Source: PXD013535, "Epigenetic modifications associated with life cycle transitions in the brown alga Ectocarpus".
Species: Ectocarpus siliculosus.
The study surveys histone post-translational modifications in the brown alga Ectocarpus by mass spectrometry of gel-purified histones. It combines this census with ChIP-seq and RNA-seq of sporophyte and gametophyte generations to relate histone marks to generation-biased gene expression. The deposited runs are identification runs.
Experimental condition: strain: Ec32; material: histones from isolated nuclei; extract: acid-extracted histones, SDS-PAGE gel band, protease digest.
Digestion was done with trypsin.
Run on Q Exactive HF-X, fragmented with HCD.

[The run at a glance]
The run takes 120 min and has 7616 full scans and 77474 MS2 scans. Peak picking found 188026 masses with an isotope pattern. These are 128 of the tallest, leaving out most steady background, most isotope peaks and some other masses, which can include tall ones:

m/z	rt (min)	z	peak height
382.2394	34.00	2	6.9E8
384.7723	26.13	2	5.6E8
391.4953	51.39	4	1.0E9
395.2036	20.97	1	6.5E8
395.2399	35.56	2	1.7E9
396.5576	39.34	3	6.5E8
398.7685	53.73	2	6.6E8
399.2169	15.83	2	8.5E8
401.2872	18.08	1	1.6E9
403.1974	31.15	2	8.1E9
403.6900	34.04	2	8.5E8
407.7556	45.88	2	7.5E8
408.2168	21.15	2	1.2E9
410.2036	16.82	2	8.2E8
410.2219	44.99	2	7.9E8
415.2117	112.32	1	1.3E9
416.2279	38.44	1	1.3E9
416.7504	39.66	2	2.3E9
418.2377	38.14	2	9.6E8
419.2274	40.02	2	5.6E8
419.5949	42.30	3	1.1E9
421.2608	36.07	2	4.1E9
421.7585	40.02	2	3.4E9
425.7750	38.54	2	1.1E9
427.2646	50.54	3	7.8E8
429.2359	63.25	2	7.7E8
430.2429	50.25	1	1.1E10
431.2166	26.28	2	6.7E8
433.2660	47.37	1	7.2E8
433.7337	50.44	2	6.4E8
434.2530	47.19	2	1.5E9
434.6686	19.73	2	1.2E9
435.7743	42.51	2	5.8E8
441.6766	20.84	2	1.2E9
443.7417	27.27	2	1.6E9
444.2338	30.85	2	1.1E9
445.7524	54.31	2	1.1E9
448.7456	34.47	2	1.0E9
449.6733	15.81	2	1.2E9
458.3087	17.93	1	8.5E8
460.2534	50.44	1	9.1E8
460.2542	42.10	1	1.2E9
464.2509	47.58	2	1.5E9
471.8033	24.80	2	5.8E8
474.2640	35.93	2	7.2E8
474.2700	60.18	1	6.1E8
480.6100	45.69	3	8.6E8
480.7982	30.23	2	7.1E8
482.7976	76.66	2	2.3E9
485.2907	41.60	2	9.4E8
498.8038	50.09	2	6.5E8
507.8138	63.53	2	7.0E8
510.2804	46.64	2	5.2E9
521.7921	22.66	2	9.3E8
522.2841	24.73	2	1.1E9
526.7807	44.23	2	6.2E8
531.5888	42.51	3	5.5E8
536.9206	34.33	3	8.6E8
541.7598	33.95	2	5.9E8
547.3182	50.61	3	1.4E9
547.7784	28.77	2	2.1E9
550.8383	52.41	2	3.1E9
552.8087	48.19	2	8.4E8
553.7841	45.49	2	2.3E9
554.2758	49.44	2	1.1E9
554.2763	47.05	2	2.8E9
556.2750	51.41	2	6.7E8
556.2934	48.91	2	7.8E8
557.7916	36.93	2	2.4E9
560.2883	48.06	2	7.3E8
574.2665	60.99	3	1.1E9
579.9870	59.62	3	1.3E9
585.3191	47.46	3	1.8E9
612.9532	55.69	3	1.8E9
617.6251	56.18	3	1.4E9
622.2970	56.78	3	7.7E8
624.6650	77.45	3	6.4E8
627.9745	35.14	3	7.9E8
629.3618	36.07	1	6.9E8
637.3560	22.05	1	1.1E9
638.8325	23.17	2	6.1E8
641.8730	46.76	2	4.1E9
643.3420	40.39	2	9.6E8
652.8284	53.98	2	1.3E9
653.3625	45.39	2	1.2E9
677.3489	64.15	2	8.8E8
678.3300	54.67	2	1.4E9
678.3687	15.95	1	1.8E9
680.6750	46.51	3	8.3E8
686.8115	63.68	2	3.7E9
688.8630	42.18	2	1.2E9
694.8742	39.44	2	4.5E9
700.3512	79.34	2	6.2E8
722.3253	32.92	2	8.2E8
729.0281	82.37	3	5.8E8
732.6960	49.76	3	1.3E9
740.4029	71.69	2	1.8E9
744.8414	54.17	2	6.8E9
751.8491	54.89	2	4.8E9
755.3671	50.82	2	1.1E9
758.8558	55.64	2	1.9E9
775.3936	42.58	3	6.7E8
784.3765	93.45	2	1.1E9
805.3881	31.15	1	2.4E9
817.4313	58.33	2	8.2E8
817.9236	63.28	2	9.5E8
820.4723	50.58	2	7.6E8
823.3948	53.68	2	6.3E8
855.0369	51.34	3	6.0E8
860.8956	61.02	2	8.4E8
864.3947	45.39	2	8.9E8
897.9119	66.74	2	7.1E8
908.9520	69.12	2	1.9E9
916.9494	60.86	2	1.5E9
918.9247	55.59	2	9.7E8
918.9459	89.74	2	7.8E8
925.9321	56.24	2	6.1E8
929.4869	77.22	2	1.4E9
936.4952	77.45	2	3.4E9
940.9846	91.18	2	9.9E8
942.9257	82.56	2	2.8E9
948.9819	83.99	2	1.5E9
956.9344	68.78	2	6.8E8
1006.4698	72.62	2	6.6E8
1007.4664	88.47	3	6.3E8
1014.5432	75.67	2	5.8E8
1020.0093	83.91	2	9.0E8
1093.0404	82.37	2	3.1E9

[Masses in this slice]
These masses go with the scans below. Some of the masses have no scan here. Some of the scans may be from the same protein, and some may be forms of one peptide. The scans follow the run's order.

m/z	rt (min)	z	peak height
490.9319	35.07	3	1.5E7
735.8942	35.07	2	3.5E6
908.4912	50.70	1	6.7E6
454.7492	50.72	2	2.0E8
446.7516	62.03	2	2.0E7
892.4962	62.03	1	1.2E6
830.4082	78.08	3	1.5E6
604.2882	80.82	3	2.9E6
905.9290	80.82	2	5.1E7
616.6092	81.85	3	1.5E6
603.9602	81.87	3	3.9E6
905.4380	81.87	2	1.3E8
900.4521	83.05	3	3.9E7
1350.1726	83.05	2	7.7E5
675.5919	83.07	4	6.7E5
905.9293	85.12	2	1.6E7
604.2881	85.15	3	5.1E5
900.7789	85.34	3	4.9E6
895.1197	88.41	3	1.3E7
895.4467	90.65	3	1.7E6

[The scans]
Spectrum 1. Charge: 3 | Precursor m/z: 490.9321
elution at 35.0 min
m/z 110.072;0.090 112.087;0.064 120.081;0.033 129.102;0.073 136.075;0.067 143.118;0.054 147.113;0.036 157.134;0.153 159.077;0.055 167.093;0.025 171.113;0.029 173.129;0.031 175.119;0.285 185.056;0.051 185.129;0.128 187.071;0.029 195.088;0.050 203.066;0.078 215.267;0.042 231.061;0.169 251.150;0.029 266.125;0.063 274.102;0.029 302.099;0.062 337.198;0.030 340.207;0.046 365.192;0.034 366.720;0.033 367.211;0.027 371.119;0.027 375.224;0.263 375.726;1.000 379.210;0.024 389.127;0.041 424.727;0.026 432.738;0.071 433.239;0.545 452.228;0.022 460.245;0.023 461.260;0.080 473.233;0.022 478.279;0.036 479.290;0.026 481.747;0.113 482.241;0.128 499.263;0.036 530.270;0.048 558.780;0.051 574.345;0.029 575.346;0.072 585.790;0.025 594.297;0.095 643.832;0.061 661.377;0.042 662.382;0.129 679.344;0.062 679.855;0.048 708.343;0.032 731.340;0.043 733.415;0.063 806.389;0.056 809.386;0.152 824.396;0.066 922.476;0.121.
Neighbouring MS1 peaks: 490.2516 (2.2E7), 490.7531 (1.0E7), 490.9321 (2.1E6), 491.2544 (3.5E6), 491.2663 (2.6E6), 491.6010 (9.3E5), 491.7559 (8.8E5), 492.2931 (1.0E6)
Top candidate: LAVAGHLTQQNYR (almost certain)
Matched peaks: [(175.12, "y1 +R"), (452.23, "y3 +NY"), (708.34, "y5 +QQ"), (809.39, "y6 +T"), (922.48, "y7 +L"), (530.27, "y8^2 +H"), (558.78, "y9^2 +G"), (594.30, "y10^2 +A"), (643.83, "y11^2 +V"), (679.34, "y12^2 +A"), (185.13, "b2 +LA"), (585.79, "y10-NH3^2"), (157.13, "a2"), (266.13, "internal AGH"), (365.19, "internal VAGH"), (379.21, "internal AGHL"), (110.07, "imm(H)"), (112.09, "imm(R-NH3)"), (136.08, "imm(Y)")]

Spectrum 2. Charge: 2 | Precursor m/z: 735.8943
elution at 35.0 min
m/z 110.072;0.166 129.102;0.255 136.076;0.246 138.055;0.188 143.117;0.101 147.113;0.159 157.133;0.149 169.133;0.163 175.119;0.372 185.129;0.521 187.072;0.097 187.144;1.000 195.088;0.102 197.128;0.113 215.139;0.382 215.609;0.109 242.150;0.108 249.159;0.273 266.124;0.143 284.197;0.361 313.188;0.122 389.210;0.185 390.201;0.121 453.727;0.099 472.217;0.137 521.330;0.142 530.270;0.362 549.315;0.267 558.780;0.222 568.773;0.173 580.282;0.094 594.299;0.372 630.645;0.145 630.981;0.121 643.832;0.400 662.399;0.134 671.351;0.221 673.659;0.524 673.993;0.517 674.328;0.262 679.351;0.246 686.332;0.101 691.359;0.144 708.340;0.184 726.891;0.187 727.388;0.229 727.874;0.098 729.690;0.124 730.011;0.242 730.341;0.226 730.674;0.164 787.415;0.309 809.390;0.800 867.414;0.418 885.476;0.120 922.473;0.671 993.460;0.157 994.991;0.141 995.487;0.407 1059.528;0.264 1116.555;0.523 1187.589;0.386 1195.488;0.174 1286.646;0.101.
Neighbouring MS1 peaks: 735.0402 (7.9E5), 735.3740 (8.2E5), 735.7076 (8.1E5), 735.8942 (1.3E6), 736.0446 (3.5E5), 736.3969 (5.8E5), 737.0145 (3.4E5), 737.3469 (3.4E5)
The same neutral mass as scan 1, in a different charge state and at about the same time. Recurring here: scan 1's y5, y6, y7, y8^2, y9^2, y10^2, y11^2 and y12^2.
Top candidate: LAVAGHLTQQNYR (almost certain)
Matched peaks: [(175.12, "y1 +R"), (580.28, "y4 +QNY"), (708.34, "y5 +Q"), (809.39, "y6 +T"), (922.47, "y7 +L"), (1059.53, "y8 +H"), (530.27, "y8^2"), (1116.56, "y9 +G"), (558.78, "y9^2"), (1187.59, "y10 +A"), (594.30, "y10^2"), (643.83, "y11^2 +V"), (679.35, "y12^2 +A"), (185.13, "b2 +LA"), (284.20, "b3 +V"), (549.32, "b6 +AGH"), (662.40, "b7 +L"), (157.13, "a2"), (726.89, "precursor-H2O^2"), (187.14, "internal LT-CO"), (195.09, "internal GH"), (197.13, "internal LT-H2O"), (215.14, "internal LT"), (242.15, "internal AVA"), (266.12, "internal AGH"), (472.22, "internal TQQN"), (110.07, "imm(H)"), (136.08, "imm(Y)"), (727.39, "precursor-H2O^2 isotope")]

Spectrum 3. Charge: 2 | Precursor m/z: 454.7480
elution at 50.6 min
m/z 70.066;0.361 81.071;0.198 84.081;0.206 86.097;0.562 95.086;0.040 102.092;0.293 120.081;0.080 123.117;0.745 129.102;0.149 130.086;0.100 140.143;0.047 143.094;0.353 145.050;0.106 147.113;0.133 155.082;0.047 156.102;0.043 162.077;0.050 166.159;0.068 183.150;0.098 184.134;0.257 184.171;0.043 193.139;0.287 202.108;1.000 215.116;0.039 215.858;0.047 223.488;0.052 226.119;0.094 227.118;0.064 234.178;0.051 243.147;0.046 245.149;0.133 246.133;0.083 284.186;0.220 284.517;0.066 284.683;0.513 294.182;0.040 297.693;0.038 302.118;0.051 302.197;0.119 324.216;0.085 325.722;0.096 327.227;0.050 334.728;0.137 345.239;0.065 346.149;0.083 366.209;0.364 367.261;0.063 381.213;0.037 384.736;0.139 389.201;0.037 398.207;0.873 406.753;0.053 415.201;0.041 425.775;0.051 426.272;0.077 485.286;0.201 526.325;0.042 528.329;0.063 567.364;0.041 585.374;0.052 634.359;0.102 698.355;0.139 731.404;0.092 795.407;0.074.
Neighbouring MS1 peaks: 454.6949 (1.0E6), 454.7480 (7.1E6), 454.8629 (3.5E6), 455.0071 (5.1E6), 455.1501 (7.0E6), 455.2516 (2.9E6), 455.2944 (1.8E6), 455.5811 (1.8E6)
Top candidate: LPGM[+15.9949]LSFK (almost certain)
Matched peaks: [(147.11, "y1 +K"), (294.18, "y2 +F"), (381.21, "y3 +S"), (698.36, "y6 +GM[+15.9949]L"), (795.41, "y7 +P"), (398.21, "y7^2"), (415.20, "b4"), (129.10, "y1-H2O"), (130.09, "y1-NH3"), (634.36, "y6-CH4SO"), (366.21, "y7-CH4SO^2"), (389.20, "y7-H2O^2"), (183.15, "a2"), (302.12, "internal PGM[+15.9949]"), (70.07, "imm(P)"), (84.08, "imm(K-NH3)"), (86.10, "imm(L/I)"), (120.08, "imm(F)")]

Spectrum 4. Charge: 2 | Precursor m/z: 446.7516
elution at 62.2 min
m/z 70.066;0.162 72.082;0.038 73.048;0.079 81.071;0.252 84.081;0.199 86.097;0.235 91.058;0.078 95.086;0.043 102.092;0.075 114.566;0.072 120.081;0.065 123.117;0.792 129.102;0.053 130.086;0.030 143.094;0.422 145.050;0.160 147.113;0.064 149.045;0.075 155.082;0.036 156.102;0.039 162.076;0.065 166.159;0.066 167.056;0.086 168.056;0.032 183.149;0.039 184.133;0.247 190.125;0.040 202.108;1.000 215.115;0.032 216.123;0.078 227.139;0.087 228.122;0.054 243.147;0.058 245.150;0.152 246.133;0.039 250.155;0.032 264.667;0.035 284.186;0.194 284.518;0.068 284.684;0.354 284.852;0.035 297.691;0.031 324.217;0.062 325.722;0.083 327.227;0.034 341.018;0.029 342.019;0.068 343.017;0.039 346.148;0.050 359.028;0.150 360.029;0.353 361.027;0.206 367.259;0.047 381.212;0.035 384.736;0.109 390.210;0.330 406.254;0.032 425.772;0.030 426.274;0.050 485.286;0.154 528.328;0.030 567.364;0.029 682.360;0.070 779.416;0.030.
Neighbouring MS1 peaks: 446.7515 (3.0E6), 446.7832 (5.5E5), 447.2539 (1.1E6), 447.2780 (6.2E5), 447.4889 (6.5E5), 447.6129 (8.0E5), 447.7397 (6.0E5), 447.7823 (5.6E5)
Against scan 3, the neutral mass is about 15.99 Da lighter. Shared peaks include that scan's y1 and y3. Shifted by that mass, divided by the ion's charge: that scan's y6 to 682.36, y7 to 779.42, y7^2 to 390.21.
Top candidate: LPGMLSFK (highly likely)
Matched peaks: [(147.11, "y1 +K"), (381.21, "y3 +SF"), (682.36, "y6 +GML"), (779.42, "y7 +P"), (390.21, "y7^2"), (129.10, "y1-H2O"), (130.09, "y1-NH3"), (250.16, "b3-H2O"), (183.15, "a2"), (70.07, "imm(P)"), (84.08, "imm(K-NH3)"), (86.10, "imm(L/I)"), (120.08, "imm(F)")]

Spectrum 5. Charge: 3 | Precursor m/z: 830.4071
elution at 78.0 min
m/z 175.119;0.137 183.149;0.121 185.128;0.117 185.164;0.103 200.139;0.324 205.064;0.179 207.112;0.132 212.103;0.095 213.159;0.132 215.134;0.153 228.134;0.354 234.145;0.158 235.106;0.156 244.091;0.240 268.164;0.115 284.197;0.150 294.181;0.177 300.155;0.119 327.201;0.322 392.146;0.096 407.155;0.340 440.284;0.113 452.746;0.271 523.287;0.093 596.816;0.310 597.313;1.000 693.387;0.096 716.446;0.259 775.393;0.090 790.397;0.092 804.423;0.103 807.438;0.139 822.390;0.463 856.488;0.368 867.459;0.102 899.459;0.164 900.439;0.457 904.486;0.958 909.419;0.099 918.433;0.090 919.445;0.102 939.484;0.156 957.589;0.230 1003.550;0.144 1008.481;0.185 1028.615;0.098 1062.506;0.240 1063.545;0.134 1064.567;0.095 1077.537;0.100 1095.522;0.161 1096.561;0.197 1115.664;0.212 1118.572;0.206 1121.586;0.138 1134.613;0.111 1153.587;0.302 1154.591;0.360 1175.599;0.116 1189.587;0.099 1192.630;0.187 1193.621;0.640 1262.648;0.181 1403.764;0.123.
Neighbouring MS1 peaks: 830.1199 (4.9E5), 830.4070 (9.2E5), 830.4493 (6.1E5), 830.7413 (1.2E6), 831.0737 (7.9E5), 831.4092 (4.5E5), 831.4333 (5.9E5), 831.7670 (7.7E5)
Top candidate: GM[+15.9949]LSFKDNVSFEDVPNGLAAFSK (almost certain)
Matched peaks: [(234.15, "y2 +SK"), (523.29, "y5 +AAF"), (693.39, "y7 +GL"), (807.44, "y8 +N"), (904.49, "y9 +P"), (452.75, "y9^2"), (1003.55, "y10 +V"), (1118.57, "y11 +D"), (205.06, "b2 +GM[+15.9949]"), (909.42, "b8"), (1008.48, "b9 +V"), (1095.52, "b10 +S"), (790.40, "y8-NH3"), (1077.54, "y20-H2O^2"), (918.43, "b17-H2O^2"), (392.15, "internal FED")]

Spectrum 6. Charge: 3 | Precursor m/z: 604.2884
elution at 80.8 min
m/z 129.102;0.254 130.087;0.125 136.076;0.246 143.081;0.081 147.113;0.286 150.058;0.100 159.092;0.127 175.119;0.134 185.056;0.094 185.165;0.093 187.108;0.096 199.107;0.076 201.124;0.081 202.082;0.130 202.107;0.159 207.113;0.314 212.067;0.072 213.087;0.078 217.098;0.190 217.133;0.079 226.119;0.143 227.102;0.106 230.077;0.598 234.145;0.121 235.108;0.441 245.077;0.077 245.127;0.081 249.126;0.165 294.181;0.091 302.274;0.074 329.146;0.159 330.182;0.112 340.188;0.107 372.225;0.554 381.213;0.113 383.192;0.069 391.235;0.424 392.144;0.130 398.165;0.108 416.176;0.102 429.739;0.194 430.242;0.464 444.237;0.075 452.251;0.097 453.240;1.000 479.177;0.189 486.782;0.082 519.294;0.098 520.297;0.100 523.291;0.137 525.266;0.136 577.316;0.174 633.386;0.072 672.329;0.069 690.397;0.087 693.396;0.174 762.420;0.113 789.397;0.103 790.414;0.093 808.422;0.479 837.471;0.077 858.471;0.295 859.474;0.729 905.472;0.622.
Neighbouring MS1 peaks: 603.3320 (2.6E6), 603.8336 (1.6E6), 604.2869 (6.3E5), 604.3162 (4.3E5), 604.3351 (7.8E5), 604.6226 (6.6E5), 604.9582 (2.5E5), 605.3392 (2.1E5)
Compared with scan 5, this peptide measures about 678.36 Da lighter. The peaks in common include scan 5's y2, y5 and y7.
Top candidate: DNVSFEDVPN[+0.9840]GLAAFSK (highly likely)
Matched peaks: [(147.11, "y1 +K"), (234.15, "y2 +S"), (381.21, "y3 +F"), (452.25, "y4 +A"), (523.29, "y5 +A"), (693.40, "y7 +GL"), (808.42, "y8 +N[+0.9840]"), (905.47, "y9 +P"), (453.24, "y9^2"), (230.08, "b2 +DN"), (329.15, "b3 +V"), (416.18, "b4 +S"), (129.10, "y1-H2O"), (130.09, "y1-NH3"), (790.41, "y8-H2O"), (444.24, "y9-H2O^2"), (212.07, "b2-H2O"), (398.17, "b4-H2O"), (202.08, "a2"), (383.19, "internal PN[+0.9840]GL"), (392.14, "internal FED"), (479.18, "internal SFED"), (525.27, "internal PN[+0.9840]GLAA")]

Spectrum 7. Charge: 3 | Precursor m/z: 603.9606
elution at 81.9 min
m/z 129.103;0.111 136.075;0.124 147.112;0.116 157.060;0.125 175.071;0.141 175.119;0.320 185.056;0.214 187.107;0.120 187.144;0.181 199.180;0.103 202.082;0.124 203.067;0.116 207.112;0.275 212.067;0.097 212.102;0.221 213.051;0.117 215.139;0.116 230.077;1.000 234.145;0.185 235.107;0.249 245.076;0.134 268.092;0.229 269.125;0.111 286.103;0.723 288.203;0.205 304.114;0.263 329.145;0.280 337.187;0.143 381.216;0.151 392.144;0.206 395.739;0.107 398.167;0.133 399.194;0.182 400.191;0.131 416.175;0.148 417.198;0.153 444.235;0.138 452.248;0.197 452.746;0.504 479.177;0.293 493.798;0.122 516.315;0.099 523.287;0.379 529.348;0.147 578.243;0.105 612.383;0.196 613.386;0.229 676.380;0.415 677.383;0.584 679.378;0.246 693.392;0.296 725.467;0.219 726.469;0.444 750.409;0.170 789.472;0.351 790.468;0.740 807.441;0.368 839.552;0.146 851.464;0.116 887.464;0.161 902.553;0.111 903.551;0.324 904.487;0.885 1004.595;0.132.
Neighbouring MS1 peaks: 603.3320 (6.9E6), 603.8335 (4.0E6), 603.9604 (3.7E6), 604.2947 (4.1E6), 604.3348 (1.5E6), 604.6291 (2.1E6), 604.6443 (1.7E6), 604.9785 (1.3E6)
Relative to scan 6, the neutral mass is about 0.98 Da lighter. The peaks in common include that scan's b3, b4, y1, y2, y3, y4, y5 and y7. Moved by the same mass, divided by the ion's charge: scan 6's y8 to 807.44, y9 to 904.49, y9^2 to 452.75.
Top candidate: DNVSFEDVPNGLAAFSK (almost certain)
Matched peaks: [(147.11, "y1 +K"), (234.15, "y2 +S"), (381.22, "y3 +F"), (452.25, "y4 +A"), (523.29, "y5 +A"), (693.39, "y7 +GL"), (807.44, "y8 +N"), (904.49, "y9 +P"), (452.75, "y9^2"), (230.08, "b2 +DN"), (329.15, "b3 +V"), (416.18, "b4 +S"), (129.10, "y1-H2O"), (887.46, "y9-NH3"), (444.24, "y9-NH3^2"), (212.07, "b2-H2O"), (213.05, "b2-NH3"), (398.17, "b4-H2O"), (202.08, "a2"), (269.13, "internal PNG"), (392.14, "internal FED"), (479.18, "internal SFED")]
Apparently also in the isolation window: FGVAAEDVATTAYEIVR, charge 3, m/z 604.64; its peaks: y1 175.12, y4 516.32, y5 679.38, y6 750.41, y7 851.46

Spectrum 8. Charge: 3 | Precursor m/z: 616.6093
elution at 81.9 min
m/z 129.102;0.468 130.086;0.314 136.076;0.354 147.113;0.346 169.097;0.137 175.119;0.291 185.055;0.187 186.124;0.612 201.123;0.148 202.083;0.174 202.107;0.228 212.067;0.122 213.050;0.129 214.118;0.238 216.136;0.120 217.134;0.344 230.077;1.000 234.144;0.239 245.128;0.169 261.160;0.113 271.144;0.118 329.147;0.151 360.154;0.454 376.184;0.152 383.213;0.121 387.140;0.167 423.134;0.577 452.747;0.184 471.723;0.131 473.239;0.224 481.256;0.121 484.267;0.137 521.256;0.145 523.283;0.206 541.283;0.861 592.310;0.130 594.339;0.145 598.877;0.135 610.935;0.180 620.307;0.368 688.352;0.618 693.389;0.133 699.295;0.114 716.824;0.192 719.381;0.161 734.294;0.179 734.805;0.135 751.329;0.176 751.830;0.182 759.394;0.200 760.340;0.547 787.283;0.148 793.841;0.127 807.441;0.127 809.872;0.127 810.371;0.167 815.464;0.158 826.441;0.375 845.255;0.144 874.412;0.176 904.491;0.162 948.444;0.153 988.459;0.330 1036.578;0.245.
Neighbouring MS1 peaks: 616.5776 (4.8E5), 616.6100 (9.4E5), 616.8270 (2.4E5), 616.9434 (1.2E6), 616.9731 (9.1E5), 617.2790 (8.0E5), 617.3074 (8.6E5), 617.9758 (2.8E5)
Compared with scan 7, the neutral mass is about 37.95 Da heavier. Shared peaks include that scan's b3, y1, y2, y5, y7, y8, y9 and y9^2.
Top candidate: DNVSFEDVPNGLAAFSK with a calcium ion in place of two protons (+37.947 Da); the site is not settled (highly likely)
Matched peaks: [(147.11, "y1 +K"), (234.14, "y2 +S"), (523.28, "y5 +AAF"), (693.39, "y7 +GL"), (807.44, "y8 +N"), (904.49, "y9 +P"), (452.75, "y9^2"), (716.82, "y13^2"), (760.34, "y14^2 +S"), (809.87, "y15^2 +V"), (230.08, "b2 +DN"), (329.15, "b3 +V"), (845.26, "b7"), (129.10, "y1-H2O"), (130.09, "y1-NH3"), (216.14, "y2-H2O"), (751.33, "y14-H2O^2"), (751.83, "y14-NH3^2"), (212.07, "b2-H2O"), (213.05, "b2-NH3"), (202.08, "a2"), (610.94, "precursor-NH3^3"), (810.37, "y15^2 isotope")]

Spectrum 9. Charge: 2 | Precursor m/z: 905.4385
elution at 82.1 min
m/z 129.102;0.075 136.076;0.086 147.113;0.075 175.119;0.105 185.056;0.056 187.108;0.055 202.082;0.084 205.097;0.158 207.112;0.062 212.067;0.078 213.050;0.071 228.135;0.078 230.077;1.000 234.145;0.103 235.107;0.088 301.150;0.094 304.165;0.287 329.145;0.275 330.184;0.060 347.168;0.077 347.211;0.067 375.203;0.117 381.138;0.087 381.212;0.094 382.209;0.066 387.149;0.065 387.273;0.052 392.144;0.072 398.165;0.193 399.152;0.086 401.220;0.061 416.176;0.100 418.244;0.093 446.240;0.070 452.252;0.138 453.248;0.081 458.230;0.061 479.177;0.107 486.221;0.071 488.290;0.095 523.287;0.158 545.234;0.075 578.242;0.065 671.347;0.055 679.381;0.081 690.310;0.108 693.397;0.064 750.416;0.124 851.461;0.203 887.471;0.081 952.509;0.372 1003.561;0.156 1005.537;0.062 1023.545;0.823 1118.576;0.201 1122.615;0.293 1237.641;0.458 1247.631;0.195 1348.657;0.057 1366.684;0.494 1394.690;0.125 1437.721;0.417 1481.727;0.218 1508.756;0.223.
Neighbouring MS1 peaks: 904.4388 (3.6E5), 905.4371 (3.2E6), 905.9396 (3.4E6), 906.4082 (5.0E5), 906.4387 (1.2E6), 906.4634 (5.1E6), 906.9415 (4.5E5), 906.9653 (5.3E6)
The same neutral mass as scan 7, at another charge and at about the same time. Recurring here: that scan's b3, b4, y1, y2, y3, y4, y5 and y7.
Top candidate: DNVSFEDVPNGLAAFSK (almost certain)
Matched peaks: [(147.11, "y1 +K"), (234.15, "y2 +S"), (381.21, "y3 +F"), (452.25, "y4 +A"), (523.29, "y5 +A"), (693.40, "y7 +GL"), (1003.56, "y10 +VPN"), (1118.58, "y11 +D"), (1247.63, "y12 +E"), (1394.69, "y13 +F"), (1481.73, "y14 +S"), (230.08, "b2 +DN"), (329.15, "b3 +V"), (416.18, "b4 +S"), (129.10, "y1-H2O"), (887.47, "y9-NH3"), (212.07, "b2-H2O"), (213.05, "b2-NH3"), (398.17, "b4-H2O"), (399.15, "b4-NH3"), (545.23, "b5-H2O"), (202.08, "a2"), (301.15, "a3"), (382.21, "internal PNGL"), (392.14, "internal FED"), (453.25, "internal PNGLA"), (479.18, "internal SFED")]

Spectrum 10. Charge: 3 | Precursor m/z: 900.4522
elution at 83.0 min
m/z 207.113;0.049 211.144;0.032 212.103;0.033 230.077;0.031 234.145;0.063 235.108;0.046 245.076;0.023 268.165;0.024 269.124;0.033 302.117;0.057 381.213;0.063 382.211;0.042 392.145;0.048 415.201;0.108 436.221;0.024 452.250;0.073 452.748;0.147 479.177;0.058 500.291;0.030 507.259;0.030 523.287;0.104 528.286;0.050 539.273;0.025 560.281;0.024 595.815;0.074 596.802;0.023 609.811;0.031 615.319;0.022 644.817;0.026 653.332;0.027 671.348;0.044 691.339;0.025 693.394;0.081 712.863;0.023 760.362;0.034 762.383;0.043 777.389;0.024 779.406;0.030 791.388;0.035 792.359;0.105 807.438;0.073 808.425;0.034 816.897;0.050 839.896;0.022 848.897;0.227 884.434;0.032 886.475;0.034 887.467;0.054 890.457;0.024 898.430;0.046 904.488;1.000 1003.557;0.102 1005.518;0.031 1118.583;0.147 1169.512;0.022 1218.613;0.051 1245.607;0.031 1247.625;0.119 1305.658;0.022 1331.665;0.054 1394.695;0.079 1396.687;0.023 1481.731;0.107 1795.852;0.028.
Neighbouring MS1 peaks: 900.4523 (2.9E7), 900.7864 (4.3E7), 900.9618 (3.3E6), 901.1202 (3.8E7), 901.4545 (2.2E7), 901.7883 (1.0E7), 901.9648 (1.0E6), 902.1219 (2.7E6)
Relative to scan 5, this peptide measures about 210.14 Da heavier. Recurring here: that scan's y2, y5, y7, y8, y9, y9^2, y10 and y11. Moved by the same mass: that scan's b2 to 415.20 (b4 here), b9 to 1218.61 (b11 here), b10 to 1305.66 (b12 here).
Top candidate: LPGM[+15.9949]LSFKDNVSFEDVPNGLAAFSK (almost certain)
Matched peaks: [(234.15, "y2 +SK"), (381.21, "y3 +F"), (452.25, "y4 +A"), (523.29, "y5 +A"), (693.39, "y7 +GL"), (807.44, "y8 +N"), (904.49, "y9 +P"), (452.75, "y9^2"), (1003.56, "y10 +V"), (1118.58, "y11 +D"), (1247.63, "y12 +E"), (1394.70, "y13 +F"), (1481.73, "y14 +S"), (211.14, "b2 +LP"), (268.17, "b3 +G"), (415.20, "b4 +M[+15.9949]"), (528.29, "b5 +L"), (615.32, "b6 +S"), (762.38, "b7 +F"), (560.28, "b10^2 +KDN"), (1218.61, "b11 +V"), (609.81, "b11^2"), (1305.66, "b12 +S"), (653.33, "b12^2"), (791.39, "b14^2 +FE"), (848.90, "b15^2 +D"), (1795.85, "b16 +V"), (898.43, "b16^2"), (886.48, "y9-H2O"), (887.47, "y9-NH3"), (644.82, "b12-NH3^2"), (839.90, "b15-H2O^2"), (500.29, "a5"), (207.11, "internal SF-CO"), (212.10, "internal PN"), (230.08, "internal DN"), (235.11, "internal SF"), (245.08, "internal ED"), (269.12, "internal PNG"), (302.12, "internal PGM[+15.9949]"), (382.21, "internal PNGL"), (392.15, "internal FED"), (479.18, "internal SFED")]

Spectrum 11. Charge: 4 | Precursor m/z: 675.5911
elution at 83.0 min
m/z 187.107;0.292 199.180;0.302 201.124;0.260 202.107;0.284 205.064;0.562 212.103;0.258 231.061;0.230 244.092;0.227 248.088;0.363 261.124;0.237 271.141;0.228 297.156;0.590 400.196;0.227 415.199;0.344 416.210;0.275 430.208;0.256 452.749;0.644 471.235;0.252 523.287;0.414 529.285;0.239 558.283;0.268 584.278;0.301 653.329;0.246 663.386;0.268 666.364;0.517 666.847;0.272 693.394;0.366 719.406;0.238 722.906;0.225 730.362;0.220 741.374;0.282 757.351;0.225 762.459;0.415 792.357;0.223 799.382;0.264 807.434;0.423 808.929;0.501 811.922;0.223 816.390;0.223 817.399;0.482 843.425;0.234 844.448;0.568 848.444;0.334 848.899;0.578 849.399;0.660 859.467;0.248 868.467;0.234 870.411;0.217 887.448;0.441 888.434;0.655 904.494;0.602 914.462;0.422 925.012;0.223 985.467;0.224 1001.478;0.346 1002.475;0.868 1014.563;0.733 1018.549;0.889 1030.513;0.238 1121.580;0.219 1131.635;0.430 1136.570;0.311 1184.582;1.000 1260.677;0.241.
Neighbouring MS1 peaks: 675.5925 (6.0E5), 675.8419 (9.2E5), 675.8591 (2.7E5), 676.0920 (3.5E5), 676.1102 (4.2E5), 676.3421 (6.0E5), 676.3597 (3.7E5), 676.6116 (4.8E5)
Same neutral mass as scan 10, in a different charge state and at about the same time. The peaks in common include scan 10's b4, b12^2, b15^2, y5, y7, y8, y9 and y9^2.
Top candidate: LPGM[+15.9949]LSFKDNVSFEDVPNGLAAFSK (highly likely)
Matched peaks: [(523.29, "y5"), (693.39, "y7 +GL"), (807.43, "y8 +N"), (904.49, "y9 +P"), (452.75, "y9^2"), (741.37, "y14^2"), (415.20, "b4"), (653.33, "b12^2"), (848.90, "b15^2 +FED"), (849.40, "b15^2 isotope")]

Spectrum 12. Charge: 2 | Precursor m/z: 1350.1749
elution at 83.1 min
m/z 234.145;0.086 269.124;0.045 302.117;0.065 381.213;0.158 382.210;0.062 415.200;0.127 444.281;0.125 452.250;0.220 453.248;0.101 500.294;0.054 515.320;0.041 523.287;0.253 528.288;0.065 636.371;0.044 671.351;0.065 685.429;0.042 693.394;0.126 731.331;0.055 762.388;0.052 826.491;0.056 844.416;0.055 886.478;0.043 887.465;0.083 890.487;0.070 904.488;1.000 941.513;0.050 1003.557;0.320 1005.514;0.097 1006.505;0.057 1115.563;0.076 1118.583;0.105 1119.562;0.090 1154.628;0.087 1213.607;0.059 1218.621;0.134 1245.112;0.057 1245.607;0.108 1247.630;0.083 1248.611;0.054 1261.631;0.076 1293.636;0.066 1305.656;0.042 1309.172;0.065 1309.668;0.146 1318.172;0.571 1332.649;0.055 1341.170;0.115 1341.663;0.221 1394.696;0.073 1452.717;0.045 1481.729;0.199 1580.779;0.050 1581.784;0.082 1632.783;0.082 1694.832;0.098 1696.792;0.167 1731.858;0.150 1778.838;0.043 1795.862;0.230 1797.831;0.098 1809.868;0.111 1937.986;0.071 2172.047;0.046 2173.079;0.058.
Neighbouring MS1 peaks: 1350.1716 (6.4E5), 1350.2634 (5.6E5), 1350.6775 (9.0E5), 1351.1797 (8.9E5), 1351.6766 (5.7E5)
The same neutral mass as scan 11, in a different charge state and at about the same time. Shared peaks include scan 11's b4, y5, y7 and y9.
Top candidate: LPGM[+15.9949]LSFKDNVSFEDVPNGLAAFSK (almost certain)
Matched peaks: [(234.15, "y2 +SK"), (381.21, "y3 +F"), (452.25, "y4 +A"), (523.29, "y5 +A"), (636.37, "y6 +L"), (693.39, "y7 +G"), (904.49, "y9 +PN"), (1003.56, "y10 +V"), (1118.58, "y11 +D"), (1247.63, "y12 +E"), (1394.70, "y13 +F"), (1481.73, "y14 +S"), (1580.78, "y15 +V"), (1694.83, "y16 +N"), (1809.87, "y17 +D"), (1937.99, "y18 +K"), (2172.05, "y20 +SF"), (1245.11, "y23^2 +GM[+15.9949]L"), (1293.64, "y24^2 +P"), (415.20, "b4"), (528.29, "b5 +L"), (762.39, "b7 +SF"), (890.49, "b8 +K"), (1005.51, "b9 +D"), (1119.56, "b10 +N"), (1218.62, "b11 +V"), (1305.66, "b12 +S"), (1452.72, "b13 +F"), (1581.78, "b14 +E"), (1696.79, "b15 +D"), (1795.86, "b16 +V"), (886.48, "y9-H2O"), (887.47, "y9-NH3"), (1261.63, "y24-CH4SO^2"), (941.51, "b9-CH4SO"), (1154.63, "b11-CH4SO"), (1632.78, "b15-CH4SO"), (1731.86, "b16-CH4SO"), (1778.84, "b16-NH3"), (1115.56, "b21-H2O^2"), (500.29, "a5"), (1318.17, "precursor-CH4SO^2"), (1341.17, "precursor-H2O^2"), (1341.66, "precursor-NH3^2"), (269.12, "internal PNG"), (302.12, "internal PGM[+15.9949]"), (382.21, "internal PNGL"), (453.25, "internal PNGLA"), (1245.61, "y23^2 isotope")]

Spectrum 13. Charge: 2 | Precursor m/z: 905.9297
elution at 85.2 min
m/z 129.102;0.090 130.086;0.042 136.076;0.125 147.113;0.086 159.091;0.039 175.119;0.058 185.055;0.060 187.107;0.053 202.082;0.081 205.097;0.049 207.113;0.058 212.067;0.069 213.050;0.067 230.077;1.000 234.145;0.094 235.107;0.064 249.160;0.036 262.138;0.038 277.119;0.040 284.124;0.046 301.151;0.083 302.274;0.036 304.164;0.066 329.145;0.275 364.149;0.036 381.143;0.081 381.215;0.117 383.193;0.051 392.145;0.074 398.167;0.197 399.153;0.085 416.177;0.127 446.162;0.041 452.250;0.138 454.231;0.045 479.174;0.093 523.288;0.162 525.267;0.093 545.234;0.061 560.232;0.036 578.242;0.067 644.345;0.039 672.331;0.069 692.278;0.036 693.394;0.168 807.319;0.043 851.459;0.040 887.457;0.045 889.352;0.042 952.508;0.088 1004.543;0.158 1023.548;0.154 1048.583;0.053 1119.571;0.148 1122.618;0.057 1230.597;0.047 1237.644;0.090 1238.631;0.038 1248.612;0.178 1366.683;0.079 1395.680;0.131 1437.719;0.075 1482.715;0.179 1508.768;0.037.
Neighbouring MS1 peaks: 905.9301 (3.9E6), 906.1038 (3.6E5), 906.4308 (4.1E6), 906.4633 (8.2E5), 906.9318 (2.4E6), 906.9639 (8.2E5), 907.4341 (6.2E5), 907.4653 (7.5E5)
Same neutral mass as scan 6, in a different charge state, but 4 min later. Shared peaks include scan 6's b3, b4, y1, y2, y3, y4, y5 and y7.
Top candidate: DNVSFEDVPN[+0.9840]GLAAFSK (highly likely)
Matched peaks: [(147.11, "y1 +K"), (234.15, "y2 +S"), (381.22, "y3 +F"), (452.25, "y4 +A"), (523.29, "y5 +A"), (693.39, "y7 +GL"), (1004.54, "y10 +VPN[+0.9840]"), (1119.57, "y11 +D"), (1248.61, "y12 +E"), (1395.68, "y13 +F"), (1482.72, "y14 +S"), (230.08, "b2 +DN"), (329.15, "b3 +V"), (416.18, "b4 +S"), (807.32, "b7 +FED"), (129.10, "y1-H2O"), (130.09, "y1-NH3"), (887.46, "y9-H2O"), (1230.60, "y12-H2O"), (212.07, "b2-H2O"), (213.05, "b2-NH3"), (398.17, "b4-H2O"), (399.15, "b4-NH3"), (545.23, "b5-H2O"), (889.35, "b8-NH3"), (202.08, "a2"), (301.15, "a3"), (187.11, "internal VS"), (207.11, "internal SF-CO"), (235.11, "internal SF"), (277.12, "internal FE"), (364.15, "internal SFE"), (383.19, "internal PN[+0.9840]GL"), (392.15, "internal FED"), (454.23, "internal PN[+0.9840]GLA"), (479.17, "internal SFED"), (525.27, "internal PN[+0.9840]GLAA")]

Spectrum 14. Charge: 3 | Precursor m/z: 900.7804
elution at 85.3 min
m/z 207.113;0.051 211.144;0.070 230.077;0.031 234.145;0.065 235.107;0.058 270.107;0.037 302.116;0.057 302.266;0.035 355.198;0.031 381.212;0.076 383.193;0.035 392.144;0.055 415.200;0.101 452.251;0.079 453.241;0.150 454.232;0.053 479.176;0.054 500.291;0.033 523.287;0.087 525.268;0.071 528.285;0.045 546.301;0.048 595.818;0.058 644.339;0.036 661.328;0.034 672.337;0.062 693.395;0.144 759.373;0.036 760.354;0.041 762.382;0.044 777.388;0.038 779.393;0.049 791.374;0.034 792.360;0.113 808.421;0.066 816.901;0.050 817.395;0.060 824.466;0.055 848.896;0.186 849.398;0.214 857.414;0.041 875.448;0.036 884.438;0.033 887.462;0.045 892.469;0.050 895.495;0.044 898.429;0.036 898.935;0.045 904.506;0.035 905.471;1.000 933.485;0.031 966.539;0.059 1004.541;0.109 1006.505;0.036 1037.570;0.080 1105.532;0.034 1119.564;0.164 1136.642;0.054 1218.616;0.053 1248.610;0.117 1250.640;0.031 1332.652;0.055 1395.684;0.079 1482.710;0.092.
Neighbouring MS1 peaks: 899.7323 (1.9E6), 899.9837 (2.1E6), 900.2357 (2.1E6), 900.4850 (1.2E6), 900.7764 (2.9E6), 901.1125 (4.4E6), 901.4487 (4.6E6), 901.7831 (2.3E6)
Against scan 11, this peptide measures about 0.98 Da heavier. The peaks in common include that scan's b4, b15^2, y5 and y7. Moved by the same mass, divided by the ion's charge: that scan's y8 to 808.42, y9 to 905.47, y9^2 to 453.24.
Top candidate: LPGM[+15.9949]LSFKDNVSFEDVPN[+0.9840]GLAAFSK (highly likely)
Matched peaks: [(234.15, "y2 +SK"), (381.21, "y3 +F"), (452.25, "y4 +A"), (523.29, "y5 +A"), (693.40, "y7 +GL"), (808.42, "y8 +N[+0.9840]"), (905.47, "y9 +P"), (453.24, "y9^2"), (1004.54, "y10 +V"), (1248.61, "y12 +ED"), (1395.68, "y13 +F"), (1482.71, "y14 +S"), (211.14, "b2 +LP"), (415.20, "b4 +GM[+15.9949]"), (528.29, "b5 +L"), (762.38, "b7 +SF"), (1218.62, "b11"), (848.90, "b15^2"), (898.43, "b16^2 +V"), (887.46, "y9-H2O"), (500.29, "a5"), (207.11, "internal SF-CO"), (230.08, "internal DN"), (235.11, "internal SF"), (270.11, "internal PN[+0.9840]G"), (302.12, "internal PGM[+15.9949]"), (383.19, "internal PN[+0.9840]GL"), (392.14, "internal FED"), (454.23, "internal PN[+0.9840]GLA"), (479.18, "internal SFED"), (525.27, "internal PN[+0.9840]GLAA"), (849.40, "b15^2 isotope"), (898.94, "b16^2 isotope")]

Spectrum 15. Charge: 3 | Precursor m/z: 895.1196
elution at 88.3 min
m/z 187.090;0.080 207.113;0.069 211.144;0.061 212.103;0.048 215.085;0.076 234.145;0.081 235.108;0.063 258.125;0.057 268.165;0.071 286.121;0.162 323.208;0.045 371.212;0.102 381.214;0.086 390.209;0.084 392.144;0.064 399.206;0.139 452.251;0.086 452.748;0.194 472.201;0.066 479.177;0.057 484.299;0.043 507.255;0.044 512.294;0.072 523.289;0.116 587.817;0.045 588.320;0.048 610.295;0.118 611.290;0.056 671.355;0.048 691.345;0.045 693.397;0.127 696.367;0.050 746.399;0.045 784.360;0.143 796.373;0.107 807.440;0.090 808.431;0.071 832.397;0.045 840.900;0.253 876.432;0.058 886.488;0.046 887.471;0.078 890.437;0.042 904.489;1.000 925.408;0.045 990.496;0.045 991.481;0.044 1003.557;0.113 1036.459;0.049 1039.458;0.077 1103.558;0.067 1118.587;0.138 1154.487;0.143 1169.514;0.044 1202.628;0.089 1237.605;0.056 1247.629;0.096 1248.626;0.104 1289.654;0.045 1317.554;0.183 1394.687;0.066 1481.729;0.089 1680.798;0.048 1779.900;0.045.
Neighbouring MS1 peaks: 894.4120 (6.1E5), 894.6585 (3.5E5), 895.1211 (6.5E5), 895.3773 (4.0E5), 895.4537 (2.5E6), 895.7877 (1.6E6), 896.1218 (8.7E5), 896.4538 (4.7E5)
Compared with scan 10, the neutral mass is about 16.00 Da lighter. Recurring here: that scan's y8, y9, y9^2, y10, y11, y12, y13 and y14. Shifted by that mass: that scan's b4 to 399.21, b5 to 512.29, b7 to 746.40, b11 to 1202.63, b12 to 1289.65.
Top candidate: LPGMLSFKDNVSFEDVPNGLAAFSK (almost certain)
Matched peaks: [(234.15, "y2 +SK"), (381.21, "y3 +F"), (452.25, "y4 +A"), (523.29, "y5 +A"), (693.40, "y7 +GL"), (807.44, "y8 +N"), (904.49, "y9 +P"), (452.75, "y9^2"), (1003.56, "y10 +V"), (1118.59, "y11 +D"), (1247.63, "y12 +E"), (1394.69, "y13 +F"), (1481.73, "y14 +S"), (211.14, "b2 +LP"), (268.17, "b3 +G"), (399.21, "b4 +M"), (512.29, "b5 +L"), (746.40, "b7 +SF"), (1103.56, "b10 +KDN"), (1202.63, "b11 +V"), (1289.65, "b12 +S"), (1680.80, "b15 +FED"), (840.90, "b15^2"), (890.44, "b16^2 +V"), (886.49, "y9-H2O"), (887.47, "y9-NH3"), (371.21, "a4"), (484.30, "a5"), (207.11, "internal SF-CO"), (212.10, "internal PN"), (235.11, "internal SF"), (286.12, "internal PGM"), (392.14, "internal FED"), (479.18, "internal SFED"), (1248.63, "y12 isotope")]

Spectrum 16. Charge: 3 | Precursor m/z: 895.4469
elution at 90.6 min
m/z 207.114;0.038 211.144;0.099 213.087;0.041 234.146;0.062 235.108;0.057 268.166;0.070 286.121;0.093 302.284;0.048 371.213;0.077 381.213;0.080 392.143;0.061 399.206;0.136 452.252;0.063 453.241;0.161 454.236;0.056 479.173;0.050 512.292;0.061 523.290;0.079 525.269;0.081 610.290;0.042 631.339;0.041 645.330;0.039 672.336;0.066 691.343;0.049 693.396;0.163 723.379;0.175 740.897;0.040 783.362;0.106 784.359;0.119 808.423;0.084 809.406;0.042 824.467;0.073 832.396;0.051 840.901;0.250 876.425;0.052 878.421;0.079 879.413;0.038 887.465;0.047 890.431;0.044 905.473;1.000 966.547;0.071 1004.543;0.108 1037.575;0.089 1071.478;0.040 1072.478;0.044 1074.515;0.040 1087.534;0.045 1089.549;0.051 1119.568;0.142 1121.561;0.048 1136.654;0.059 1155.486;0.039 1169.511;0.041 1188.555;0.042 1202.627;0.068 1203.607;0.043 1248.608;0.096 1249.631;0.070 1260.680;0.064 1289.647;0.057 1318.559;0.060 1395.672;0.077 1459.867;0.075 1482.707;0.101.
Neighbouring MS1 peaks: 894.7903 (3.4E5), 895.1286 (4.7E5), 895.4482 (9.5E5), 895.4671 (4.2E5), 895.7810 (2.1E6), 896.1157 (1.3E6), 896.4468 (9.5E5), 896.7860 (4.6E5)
Compared with scan 15, the neutral mass is about 0.98 Da heavier. Recurring here: scan 15's b12, b15^2, b16^2, y2, y3, y4, y5 and y7. Shifted by that mass, divided by the ion's charge: that scan's y8 to 808.42, y9 to 905.47, y9^2 to 453.24, y10 to 1004.54, y11 to 1119.57.
Top candidate: LPGMLSFKDNVSFEDVPN[+0.9840]GLAAFSK (almost certain)
Matched peaks: [(234.15, "y2 +SK"), (381.21, "y3 +F"), (452.25, "y4 +A"), (523.29, "y5 +A"), (693.40, "y7 +GL"), (808.42, "y8 +N[+0.9840]"), (905.47, "y9 +P"), (453.24, "y9^2"), (1004.54, "y10 +V"), (1119.57, "y11 +D"), (1248.61, "y12 +E"), (1395.67, "y13 +F"), (1482.71, "y14 +S"), (211.14, "b2 +LP"), (268.17, "b3 +G"), (399.21, "b4 +M"), (512.29, "b5 +L"), (1202.63, "b11"), (1289.65, "b12 +S"), (645.33, "b12^2"), (840.90, "b15^2 +FED"), (890.43, "b16^2 +V"), (887.47, "y9-H2O"), (832.40, "b15-NH3^2"), (371.21, "a4"), (207.11, "internal SF-CO"), (213.09, "internal PN[+0.9840]"), (235.11, "internal SF"), (286.12, "internal PGM"), (392.14, "internal FED"), (525.27, "internal PN[+0.9840]GLAA")]

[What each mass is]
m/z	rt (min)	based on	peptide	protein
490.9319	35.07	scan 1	LAVAGHLTQQNYR	LHCP6
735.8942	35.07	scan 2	LAVAGHLTQQNYR	LHCP6
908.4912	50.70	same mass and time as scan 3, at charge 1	LPGM[+15.9949]LSFK	LHCP6
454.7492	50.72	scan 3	LPGM[+15.9949]LSFK	LHCP6
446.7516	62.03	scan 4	LPGMLSFK	LHCP6
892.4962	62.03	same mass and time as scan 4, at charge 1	LPGMLSFK	LHCP6
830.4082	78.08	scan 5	GM[+15.9949]LSFKDNVSFEDVPNGLAAFSK	LHCP6
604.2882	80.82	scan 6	DNVSFEDVPN[+0.9840]GLAAFSK	LHCP6
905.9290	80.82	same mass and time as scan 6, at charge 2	DNVSFEDVPN[+0.9840]GLAAFSK	LHCP6
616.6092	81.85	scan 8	DNVSFEDVPNGLAAFSK + a calcium ion in place of two protons (+37.947 Da) (site open)	LHCP6
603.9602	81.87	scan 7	DNVSFEDVPNGLAAFSK	LHCP6
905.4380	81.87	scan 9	DNVSFEDVPNGLAAFSK	LHCP6
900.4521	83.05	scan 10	LPGM[+15.9949]LSFKDNVSFEDVPNGLAAFSK	LHCP6
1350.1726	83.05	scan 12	LPGM[+15.9949]LSFKDNVSFEDVPNGLAAFSK	LHCP6
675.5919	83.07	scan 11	LPGM[+15.9949]LSFKDNVSFEDVPNGLAAFSK	LHCP6
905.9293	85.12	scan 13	DNVSFEDVPN[+0.9840]GLAAFSK	LHCP6
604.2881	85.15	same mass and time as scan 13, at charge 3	DNVSFEDVPN[+0.9840]GLAAFSK	LHCP6
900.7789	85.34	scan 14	LPGM[+15.9949]LSFKDNVSFEDVPN[+0.9840]GLAAFSK	LHCP6
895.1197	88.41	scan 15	LPGMLSFKDNVSFEDVPNGLAAFSK	LHCP6
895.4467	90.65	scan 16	LPGMLSFKDNVSFEDVPN[+0.9840]GLAAFSK	LHCP6

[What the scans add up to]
- Scans 1, 2, 3, 4, 5, 6, 7, 8, 9, 10, 11, 12, 13, 14, 15 and 16: 5 peptides of Light harvesting complex protein (LHCP6, D7FNP8). These scans cover residues 46-83 of its 179 residues.